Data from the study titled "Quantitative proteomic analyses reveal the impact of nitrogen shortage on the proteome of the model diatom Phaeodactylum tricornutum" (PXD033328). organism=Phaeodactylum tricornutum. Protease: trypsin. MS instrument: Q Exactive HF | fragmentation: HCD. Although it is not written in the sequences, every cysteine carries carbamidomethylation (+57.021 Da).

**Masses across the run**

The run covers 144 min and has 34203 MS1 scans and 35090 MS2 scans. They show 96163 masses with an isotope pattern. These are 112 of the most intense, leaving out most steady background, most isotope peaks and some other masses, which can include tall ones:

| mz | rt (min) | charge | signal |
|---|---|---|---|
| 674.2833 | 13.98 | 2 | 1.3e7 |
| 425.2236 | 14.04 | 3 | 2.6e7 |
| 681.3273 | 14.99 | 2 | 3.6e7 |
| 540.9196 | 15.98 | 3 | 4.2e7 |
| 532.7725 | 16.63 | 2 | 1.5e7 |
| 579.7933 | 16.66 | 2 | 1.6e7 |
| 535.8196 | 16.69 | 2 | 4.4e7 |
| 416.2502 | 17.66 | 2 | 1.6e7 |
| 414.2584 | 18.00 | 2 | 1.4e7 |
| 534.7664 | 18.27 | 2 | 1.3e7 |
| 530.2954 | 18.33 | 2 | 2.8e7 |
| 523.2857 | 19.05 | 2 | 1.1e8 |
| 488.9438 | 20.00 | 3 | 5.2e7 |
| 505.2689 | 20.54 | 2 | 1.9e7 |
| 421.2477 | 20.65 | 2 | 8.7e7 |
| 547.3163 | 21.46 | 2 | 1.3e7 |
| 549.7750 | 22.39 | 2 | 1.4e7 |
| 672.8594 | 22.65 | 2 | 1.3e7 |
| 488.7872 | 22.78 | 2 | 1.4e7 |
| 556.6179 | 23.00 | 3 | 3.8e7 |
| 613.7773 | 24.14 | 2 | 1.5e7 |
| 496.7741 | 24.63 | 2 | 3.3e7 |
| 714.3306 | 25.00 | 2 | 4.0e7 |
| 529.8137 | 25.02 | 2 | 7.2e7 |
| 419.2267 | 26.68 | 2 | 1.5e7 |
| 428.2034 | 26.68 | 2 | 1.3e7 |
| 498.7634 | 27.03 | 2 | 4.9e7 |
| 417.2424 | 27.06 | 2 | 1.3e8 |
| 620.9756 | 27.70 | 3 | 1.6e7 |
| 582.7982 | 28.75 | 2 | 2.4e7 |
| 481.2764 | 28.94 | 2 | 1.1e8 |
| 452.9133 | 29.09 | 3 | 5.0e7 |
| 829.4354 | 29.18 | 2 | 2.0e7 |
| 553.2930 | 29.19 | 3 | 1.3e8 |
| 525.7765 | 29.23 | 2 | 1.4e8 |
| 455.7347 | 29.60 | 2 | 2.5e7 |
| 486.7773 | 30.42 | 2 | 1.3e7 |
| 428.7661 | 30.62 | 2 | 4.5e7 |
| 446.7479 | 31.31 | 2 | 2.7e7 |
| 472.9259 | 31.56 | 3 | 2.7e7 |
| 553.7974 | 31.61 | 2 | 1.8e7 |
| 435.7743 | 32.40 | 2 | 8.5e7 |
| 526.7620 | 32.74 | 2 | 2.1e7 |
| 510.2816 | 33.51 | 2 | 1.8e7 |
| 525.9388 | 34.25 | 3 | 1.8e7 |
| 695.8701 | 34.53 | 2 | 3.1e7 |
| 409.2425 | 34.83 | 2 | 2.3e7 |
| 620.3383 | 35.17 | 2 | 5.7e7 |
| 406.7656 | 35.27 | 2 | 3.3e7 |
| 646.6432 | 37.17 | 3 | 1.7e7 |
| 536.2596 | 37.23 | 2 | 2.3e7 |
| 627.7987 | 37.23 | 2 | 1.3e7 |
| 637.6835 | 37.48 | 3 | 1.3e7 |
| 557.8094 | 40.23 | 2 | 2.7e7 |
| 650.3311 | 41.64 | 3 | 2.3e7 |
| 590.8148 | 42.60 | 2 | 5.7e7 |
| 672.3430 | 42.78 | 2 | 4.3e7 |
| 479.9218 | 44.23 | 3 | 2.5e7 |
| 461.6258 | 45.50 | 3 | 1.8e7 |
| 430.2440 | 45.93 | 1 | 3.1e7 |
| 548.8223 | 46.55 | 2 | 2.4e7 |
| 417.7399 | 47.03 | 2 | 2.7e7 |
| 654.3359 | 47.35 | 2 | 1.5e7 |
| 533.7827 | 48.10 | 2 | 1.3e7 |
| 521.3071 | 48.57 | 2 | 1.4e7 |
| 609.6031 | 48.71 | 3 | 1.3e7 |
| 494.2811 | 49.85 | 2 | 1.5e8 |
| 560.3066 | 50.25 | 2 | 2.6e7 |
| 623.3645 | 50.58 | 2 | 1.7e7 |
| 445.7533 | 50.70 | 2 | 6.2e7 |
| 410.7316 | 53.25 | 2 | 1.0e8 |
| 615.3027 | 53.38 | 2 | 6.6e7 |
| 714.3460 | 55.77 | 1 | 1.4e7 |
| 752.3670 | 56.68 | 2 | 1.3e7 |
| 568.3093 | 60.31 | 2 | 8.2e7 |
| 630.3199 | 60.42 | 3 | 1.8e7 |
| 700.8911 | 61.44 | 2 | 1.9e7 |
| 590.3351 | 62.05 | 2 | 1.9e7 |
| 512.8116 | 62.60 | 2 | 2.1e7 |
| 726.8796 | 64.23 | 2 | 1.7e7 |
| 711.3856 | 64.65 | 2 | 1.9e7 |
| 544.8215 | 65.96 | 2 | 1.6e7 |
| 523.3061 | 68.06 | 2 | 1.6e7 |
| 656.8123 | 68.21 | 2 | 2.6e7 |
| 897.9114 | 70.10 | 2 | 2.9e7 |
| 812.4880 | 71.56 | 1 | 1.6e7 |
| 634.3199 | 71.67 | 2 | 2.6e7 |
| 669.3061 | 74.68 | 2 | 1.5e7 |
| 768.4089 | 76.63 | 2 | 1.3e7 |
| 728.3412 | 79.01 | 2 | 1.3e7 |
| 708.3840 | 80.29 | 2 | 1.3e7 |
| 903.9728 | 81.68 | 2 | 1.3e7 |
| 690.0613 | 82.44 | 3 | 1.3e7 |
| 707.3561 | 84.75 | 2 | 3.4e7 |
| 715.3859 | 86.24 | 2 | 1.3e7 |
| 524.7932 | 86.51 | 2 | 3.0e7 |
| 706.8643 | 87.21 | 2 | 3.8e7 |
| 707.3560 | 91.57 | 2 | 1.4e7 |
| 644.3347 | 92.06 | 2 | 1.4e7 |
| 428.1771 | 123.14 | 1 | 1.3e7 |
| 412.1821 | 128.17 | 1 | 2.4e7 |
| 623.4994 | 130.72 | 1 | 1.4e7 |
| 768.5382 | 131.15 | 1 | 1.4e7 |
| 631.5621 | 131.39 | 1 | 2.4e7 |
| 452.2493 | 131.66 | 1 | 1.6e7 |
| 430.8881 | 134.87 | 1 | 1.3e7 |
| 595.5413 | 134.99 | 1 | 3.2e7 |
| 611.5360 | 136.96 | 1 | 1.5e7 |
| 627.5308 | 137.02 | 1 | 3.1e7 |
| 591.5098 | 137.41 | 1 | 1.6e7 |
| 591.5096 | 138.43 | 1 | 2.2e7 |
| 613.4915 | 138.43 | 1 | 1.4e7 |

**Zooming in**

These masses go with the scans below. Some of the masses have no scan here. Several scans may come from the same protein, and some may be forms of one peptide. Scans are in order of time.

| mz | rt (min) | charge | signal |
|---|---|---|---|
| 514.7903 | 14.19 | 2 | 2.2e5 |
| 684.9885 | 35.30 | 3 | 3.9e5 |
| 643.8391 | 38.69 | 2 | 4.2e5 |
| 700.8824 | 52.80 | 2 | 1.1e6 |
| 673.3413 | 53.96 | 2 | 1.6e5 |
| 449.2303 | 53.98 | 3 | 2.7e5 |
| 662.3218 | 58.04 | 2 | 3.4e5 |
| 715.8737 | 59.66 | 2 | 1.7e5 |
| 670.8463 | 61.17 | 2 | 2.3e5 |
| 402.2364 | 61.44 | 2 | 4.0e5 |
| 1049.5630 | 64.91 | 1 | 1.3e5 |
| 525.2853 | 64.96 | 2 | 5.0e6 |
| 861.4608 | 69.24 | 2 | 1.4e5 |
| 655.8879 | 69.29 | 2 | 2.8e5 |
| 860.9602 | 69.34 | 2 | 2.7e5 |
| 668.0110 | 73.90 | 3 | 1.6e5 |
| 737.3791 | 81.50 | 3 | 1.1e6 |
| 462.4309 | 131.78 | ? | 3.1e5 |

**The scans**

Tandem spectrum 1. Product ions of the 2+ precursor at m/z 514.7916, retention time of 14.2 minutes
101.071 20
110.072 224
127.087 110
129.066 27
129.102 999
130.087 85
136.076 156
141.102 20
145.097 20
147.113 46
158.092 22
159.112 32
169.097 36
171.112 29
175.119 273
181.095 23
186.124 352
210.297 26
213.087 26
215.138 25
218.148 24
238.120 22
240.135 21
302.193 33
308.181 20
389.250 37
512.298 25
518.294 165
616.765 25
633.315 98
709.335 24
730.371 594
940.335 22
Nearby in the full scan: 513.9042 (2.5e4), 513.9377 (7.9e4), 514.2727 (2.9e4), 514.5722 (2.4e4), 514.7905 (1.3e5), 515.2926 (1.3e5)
Annotated peaks: y1-NH3 158.092; b2 171.112; y1 175.119; y3 389.250; y4 518.294; y5 633.315; y6 730.371
Top hit: LGKPDETIR [95%]

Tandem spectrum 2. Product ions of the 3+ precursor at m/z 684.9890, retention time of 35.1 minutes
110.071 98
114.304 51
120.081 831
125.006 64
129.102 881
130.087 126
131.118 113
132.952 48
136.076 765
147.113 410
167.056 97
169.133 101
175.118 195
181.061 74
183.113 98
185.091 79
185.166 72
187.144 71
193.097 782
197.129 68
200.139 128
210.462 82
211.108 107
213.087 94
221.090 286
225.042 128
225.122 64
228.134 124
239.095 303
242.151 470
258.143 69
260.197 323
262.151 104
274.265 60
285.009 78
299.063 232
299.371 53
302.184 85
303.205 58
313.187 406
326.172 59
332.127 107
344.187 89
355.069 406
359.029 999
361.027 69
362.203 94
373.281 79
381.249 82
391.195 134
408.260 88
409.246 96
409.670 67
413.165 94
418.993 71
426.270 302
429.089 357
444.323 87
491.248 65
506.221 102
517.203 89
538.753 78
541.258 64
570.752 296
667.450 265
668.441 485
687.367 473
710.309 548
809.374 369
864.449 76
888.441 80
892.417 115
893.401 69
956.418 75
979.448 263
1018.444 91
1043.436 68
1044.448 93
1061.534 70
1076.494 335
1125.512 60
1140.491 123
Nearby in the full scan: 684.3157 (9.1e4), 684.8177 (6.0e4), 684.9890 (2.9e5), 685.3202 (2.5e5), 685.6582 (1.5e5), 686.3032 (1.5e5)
Annotated peaks: immonium F 120.081; y1-H2O 129.102; y1-NH3 130.087; immonium Y 136.076; y1 147.113; a2 193.097; b2 221.090; y2-NH3 258.143; internal PVE 326.172; y6²⁺ 344.187; y3 362.203; internal PDAE 413.165; y4 491.248; internal PVESQ 541.258; y6 687.367; y8 888.441; b10 1018.444
Top hit: GYADAKPDAEFSNPVESQK [90%]

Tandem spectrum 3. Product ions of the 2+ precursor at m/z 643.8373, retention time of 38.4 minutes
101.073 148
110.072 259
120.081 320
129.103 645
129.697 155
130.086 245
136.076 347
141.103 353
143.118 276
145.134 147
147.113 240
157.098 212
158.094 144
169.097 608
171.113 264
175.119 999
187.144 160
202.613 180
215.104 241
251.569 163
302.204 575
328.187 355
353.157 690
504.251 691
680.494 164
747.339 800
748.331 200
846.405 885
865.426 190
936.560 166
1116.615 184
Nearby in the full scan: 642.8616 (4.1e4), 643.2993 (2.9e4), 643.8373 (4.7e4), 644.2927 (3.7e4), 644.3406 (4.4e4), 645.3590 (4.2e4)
Annotated peaks: y1-NH3 158.094; y1 175.119; b2 215.104; b3 328.187; y5 504.251; y8 747.339; y9 846.405
Top hit: VDLIVGADGANSR [99%]

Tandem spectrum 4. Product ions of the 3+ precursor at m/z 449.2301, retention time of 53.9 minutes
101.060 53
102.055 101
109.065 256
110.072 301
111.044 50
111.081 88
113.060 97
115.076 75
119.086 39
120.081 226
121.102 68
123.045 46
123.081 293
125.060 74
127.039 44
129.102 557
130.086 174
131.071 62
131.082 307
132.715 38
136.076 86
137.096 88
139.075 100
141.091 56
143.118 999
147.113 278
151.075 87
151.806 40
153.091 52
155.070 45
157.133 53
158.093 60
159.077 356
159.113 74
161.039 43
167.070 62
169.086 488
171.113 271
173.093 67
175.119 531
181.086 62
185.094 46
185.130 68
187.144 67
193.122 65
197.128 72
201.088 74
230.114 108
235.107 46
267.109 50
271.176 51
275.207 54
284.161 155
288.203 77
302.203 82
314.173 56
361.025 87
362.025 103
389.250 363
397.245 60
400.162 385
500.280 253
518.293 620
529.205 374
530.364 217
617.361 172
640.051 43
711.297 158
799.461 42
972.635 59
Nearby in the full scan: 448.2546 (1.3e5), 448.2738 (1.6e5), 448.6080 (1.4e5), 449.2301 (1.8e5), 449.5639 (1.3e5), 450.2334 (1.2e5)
Annotated peaks: immonium E 102.055; immonium H 110.072; immonium F 120.081; y1-NH3 158.093; y1 175.119; a2 235.107; y2-NH3 271.176; y2 288.203; y3 389.250; b3 400.162; y4-H2O 500.280; y4 518.293; b4 529.205; y5 617.361; y7-H2O 799.461
Top hit: DFHEISVETLR [99%]

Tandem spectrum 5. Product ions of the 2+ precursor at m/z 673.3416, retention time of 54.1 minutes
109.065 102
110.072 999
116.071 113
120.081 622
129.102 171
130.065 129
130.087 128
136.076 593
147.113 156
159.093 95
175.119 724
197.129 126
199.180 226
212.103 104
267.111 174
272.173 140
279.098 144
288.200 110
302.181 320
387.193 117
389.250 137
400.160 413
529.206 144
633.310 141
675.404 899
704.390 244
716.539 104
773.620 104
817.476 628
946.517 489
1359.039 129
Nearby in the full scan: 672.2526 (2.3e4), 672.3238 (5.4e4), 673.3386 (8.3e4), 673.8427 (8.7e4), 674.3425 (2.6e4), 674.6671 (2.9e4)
Same neutral mass as scan 4, in a different charge state and at about the same time. Shared peaks include that scan's b3, b4, y1, y2 and y3.
Annotated peaks: immonium H 110.072; immonium F 120.081; y1 175.119; y2 288.200; y3 389.250; b3 400.160; b4 529.206; y6 704.390; y7 817.476; y8 946.517
Top hit: DFHEISVETLR [99%]

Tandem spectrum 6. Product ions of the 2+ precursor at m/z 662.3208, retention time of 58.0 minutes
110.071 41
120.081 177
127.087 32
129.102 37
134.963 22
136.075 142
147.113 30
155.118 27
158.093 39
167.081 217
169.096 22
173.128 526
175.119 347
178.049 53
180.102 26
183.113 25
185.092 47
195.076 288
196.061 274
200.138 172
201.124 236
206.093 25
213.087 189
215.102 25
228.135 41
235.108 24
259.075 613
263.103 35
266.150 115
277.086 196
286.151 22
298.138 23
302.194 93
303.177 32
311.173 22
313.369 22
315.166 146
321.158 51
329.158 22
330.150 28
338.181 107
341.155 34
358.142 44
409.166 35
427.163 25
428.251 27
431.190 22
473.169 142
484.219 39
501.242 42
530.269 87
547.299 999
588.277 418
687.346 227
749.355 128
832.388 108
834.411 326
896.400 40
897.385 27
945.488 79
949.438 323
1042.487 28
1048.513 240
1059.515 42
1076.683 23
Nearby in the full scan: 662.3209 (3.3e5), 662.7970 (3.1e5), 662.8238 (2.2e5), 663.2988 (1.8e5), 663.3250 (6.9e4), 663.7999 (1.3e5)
Annotated peaks: immonium F 120.081; y1-NH3 158.093; a2 173.128; y1 175.119; b2-H2O 183.113; b2 201.124; y2-NH3 286.151; b3-NH3 298.138; y2 303.177; b3 315.166; b4 428.251; y4-NH3 530.269; y4 547.299; y6 749.355; y7 896.400; y9-CH4SO 1059.515
Top hit: SLNLM(+15.99)SDPFQR [99%]

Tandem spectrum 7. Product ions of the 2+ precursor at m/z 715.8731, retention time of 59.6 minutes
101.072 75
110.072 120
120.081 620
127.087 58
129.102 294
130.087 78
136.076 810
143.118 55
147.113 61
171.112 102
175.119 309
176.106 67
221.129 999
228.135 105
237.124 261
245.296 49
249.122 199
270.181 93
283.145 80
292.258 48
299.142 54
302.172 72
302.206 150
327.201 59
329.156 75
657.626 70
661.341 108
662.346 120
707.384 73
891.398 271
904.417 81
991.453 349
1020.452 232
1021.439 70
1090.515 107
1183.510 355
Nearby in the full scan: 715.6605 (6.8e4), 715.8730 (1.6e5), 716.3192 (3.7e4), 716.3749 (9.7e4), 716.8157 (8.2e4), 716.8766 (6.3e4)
Annotated peaks: immonium Q 101.072; a2 143.118; b2 171.112; y1 175.119; b3 270.181; y6 661.341; y8 904.417; y9 991.453; y10 1090.515
Top hit: IGVAVSQDGVSWGR [99%]

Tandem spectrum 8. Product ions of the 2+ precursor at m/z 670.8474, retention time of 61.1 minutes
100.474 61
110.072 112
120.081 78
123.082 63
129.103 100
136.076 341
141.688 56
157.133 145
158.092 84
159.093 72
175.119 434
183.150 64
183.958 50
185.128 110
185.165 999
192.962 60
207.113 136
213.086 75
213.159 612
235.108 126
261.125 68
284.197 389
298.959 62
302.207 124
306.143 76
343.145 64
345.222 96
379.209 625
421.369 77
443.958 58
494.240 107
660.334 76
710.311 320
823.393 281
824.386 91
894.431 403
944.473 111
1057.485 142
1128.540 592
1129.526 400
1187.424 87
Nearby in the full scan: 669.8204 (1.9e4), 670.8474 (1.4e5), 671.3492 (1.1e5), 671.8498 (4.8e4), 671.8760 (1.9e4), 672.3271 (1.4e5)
Annotated peaks: immonium F 120.081; immonium Y 136.076; internal IA-CO 157.133; y1-NH3 158.092; y1 175.119; internal IA 185.128; a2 185.165; internal AY-CO 207.113; b2 213.159; internal AY 235.108; b3 284.197; internal AYA 306.143; y3 379.209; y4 494.240; y6 710.311; y7 823.393; y8 894.431; b9-H2O 944.473; y9 1057.485; y10 1128.540
Top hit: VIAYAISEDGFR [99%]

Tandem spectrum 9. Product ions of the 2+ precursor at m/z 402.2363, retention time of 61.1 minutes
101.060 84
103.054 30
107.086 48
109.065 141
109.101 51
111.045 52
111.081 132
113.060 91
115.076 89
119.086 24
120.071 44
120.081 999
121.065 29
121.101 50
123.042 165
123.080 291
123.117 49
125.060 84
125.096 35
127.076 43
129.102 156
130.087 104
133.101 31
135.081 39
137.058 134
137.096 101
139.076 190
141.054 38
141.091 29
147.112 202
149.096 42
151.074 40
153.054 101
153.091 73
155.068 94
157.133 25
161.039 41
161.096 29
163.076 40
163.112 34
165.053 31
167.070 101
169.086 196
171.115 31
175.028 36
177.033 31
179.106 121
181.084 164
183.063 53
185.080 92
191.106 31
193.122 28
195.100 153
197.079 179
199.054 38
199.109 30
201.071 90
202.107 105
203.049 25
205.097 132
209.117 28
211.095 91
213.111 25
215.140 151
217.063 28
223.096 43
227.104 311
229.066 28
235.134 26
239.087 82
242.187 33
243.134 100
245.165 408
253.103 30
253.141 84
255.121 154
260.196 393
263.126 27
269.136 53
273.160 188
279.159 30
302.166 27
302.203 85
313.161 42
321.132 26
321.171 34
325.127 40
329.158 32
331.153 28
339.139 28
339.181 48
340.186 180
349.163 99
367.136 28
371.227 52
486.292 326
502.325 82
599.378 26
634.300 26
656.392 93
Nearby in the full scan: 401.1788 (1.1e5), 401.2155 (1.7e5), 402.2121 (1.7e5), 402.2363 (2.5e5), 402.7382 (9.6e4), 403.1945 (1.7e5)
Annotated peaks: immonium F 120.081; y1-H2O 129.102; y1-NH3 130.087; y1 147.112; b2 205.097; y4-NH3²⁺ 235.134; y2-H2O 242.187; y2 260.196; internal LPE 340.186; y3-H2O 371.227; y4 486.292; y5 599.378; y6 656.392
Top hit: FGLPELK [98%]

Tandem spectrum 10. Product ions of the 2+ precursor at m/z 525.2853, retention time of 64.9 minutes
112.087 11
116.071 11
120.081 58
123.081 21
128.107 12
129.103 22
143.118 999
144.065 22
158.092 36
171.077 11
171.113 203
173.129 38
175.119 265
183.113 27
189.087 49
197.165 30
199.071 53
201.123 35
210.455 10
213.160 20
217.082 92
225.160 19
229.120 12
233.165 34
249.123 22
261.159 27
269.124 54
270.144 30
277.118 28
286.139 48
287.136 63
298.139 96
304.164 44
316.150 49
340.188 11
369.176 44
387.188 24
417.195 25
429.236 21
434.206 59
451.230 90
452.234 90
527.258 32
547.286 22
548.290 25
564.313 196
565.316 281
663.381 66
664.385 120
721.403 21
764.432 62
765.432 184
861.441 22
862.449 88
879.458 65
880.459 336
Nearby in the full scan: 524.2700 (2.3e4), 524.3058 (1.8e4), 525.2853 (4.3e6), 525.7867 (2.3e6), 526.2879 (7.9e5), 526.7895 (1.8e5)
Annotated peaks: immonium R-NH3 112.087; immonium F 120.081; a2 143.118; y1-NH3 158.092; b2 171.113; internal TV-CO 173.129; y1 175.119; internal TV-H2O 183.113; internal DT-CO 189.087; internal DT-H2O 199.071; internal TV 201.123; internal VL 213.160; internal DT 217.082; internal ID 229.120; internal LF-CO 233.165; internal FE-CO 249.123; internal LF 261.159; internal FE 277.118; b3 286.139; y2-NH3 287.136; internal DTV-H2O 298.139; y2 304.164; internal DTV 316.150; b4-H2O 369.176; b4 387.188; internal IDTV 429.236; y3-NH3 434.206; y3 451.230; y4-NH3 547.286; y4 564.313; y5 663.381; y6 764.432; y7-H2O 861.441; y7 879.458
Top hit: GIDTVLFER [99%]

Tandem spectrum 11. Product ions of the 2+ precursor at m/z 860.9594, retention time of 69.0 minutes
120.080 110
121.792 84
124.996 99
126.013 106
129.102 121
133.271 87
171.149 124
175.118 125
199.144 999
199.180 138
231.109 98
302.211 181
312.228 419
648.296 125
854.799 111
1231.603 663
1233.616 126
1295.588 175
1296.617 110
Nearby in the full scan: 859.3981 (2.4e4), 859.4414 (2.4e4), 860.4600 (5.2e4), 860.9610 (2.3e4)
Annotated peaks: immonium F 120.080; a2 171.149; y1 175.118; b2 199.144; b3 312.228; y13²⁺ 648.296; y13-CH4SO 1231.603; y13 1295.588
Top hit: VVILPGSGTFGM(+15.99)EAVAR picked at isotope +1 [80%]; other [20%]

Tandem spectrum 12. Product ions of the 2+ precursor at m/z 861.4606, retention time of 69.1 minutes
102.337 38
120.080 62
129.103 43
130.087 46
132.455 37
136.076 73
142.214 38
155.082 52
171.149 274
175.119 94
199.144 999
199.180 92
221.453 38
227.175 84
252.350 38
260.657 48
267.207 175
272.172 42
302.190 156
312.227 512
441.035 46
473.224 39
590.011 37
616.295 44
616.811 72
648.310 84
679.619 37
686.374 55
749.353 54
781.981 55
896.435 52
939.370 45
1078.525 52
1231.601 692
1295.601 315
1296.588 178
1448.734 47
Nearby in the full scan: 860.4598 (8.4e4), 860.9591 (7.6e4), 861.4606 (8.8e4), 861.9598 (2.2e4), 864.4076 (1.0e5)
Annotated peaks: immonium F 120.080; internal PG 155.082; a2 171.149; y1 175.119; b2 199.144; internal IL-CO 199.180; internal IL 227.175; b3 312.227; y13²⁺ 648.310; y7 749.353; y8 896.435; y13-CH4SO 1231.601; y13 1295.601
Top hit: VVILPGSGTFGM(+15.99)EAVAR picked at isotope +2 [85%]; other [15%]

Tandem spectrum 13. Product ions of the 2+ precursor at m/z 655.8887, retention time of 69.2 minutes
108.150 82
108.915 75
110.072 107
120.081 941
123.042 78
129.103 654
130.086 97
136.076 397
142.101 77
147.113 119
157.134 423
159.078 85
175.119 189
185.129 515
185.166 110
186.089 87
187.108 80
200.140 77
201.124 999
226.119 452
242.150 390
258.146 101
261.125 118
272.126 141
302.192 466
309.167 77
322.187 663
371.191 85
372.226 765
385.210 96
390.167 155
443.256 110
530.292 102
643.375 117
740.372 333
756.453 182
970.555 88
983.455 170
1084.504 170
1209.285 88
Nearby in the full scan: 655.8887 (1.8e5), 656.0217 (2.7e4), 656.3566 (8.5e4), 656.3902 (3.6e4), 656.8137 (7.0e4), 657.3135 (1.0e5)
Annotated peaks: y1-H2O 129.103; y1-NH3 130.086; y1 147.113; a2 157.134; b2 185.129; b3 242.150; y2-NH3 258.146; internal GVD 272.126; y6²⁺ 322.187; internal GVDV 371.191; y3 372.226; internal LGVD 385.210; y4 443.256; y5 530.292; y6 643.375; y7 756.453; y9 970.555
Top hit: ALGVDVLISAPQK [99%]

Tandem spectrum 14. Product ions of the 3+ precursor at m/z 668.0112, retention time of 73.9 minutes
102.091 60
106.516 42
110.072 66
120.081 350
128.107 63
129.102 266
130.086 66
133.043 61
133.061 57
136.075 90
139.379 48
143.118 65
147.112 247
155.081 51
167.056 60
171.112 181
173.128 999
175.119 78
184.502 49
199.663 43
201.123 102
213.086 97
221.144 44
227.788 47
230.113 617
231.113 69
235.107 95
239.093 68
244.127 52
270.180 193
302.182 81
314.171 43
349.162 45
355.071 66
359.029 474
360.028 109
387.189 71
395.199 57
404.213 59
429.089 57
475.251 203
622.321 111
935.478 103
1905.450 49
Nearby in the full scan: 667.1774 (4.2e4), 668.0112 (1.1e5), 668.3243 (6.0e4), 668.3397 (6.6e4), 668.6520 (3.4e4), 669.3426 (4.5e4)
Annotated peaks: immonium F 120.081; y1-H2O 129.102; y1-NH3 130.086; immonium C(cam) 133.043; a2 143.118; y1 147.112; b2 171.112; b3 270.180; internal AEI 314.171; y3-NH3 387.189; y3 404.213; y4 475.251; y5 622.321; y8 935.478
Top hit: VAVVGGGPAGACAAEIFAQEK [90%]

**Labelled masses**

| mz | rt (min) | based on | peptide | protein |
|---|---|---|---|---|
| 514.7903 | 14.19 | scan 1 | LGKPDETIR | Alanine glyoxylate aminotransferase (B7GB64) |
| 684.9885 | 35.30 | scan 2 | GYADAKPDAEFSNPVESQK | Geranylgeranyl diphosphate reductase, chloroplastic (B7FP19) |
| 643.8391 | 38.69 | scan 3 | VDLIVGADGANSR | Geranylgeranyl diphosphate reductase, chloroplastic (B7FP19) |
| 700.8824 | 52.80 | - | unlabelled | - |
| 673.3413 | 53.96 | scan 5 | DFHEISVETLR | Alanine glyoxylate aminotransferase (B7GB64) |
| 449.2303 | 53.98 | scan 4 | DFHEISVETLR | Alanine glyoxylate aminotransferase (B7GB64) |
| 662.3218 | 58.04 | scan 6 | SLNLM(+15.99)SDPFQR | Alanine glyoxylate aminotransferase (B7GB64) |
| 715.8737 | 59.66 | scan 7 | IGVAVSQDGVSWGR | Uncharacterized protein (A0A8J9SH78) |
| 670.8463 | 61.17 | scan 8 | VIAYAISEDGFR | Uncharacterized protein (A0A8J9SH78) |
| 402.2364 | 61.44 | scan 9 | FGLPELK | Alanine glyoxylate aminotransferase (B7GB64) |
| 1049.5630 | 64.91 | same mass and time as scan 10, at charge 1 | GIDTVLFER | Geranylgeranyl diphosphate reductase, chloroplastic (B7FP19) |
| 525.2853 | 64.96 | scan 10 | GIDTVLFER | Geranylgeranyl diphosphate reductase, chloroplastic (B7FP19) |
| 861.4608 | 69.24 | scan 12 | VVILPGSGTFGM(+15.99)EAVAR picked at isotope +2 | Alanine glyoxylate aminotransferase (B7GB64) |
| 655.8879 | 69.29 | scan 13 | ALGVDVLISAPQK | Alanine glyoxylate aminotransferase (B7GB64) |
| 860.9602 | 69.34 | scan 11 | VVILPGSGTFGM(+15.99)EAVAR picked at isotope +1 (uncertain) | Alanine glyoxylate aminotransferase (B7GB64), if the peptide is right |
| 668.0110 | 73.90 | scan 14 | VAVVGGGPAGACAAEIFAQEK | Geranylgeranyl diphosphate reductase, chloroplastic (B7FP19) |
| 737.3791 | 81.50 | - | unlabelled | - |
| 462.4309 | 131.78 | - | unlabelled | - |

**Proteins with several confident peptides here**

- Scans 1, 4, 5, 6, 9, 12 and 13: 6 peptides of Alanine glyoxylate aminotransferase (PHATRDRAFT_49601, B7GB64). These scans cover residues 77-87, 105-121, 260-272, 333-350 and 434-442 of its 465 residues. Scan 11 may belong here too.
- Scans 2, 3, 10 and 14: 4 peptides of Geranylgeranyl diphosphate reductase, chloroplastic (PHATRDRAFT_50650, B7FP19). These scans cover residues 42-71, 192-204 and 443-461 of its 463 residues.
- Scans 7 and 8: 2 peptides of Uncharacterized protein (PTTT1_LOCUS45619, A0A8J9SH78). These scans cover residues 213-226 and 295-306 of its 405 residues.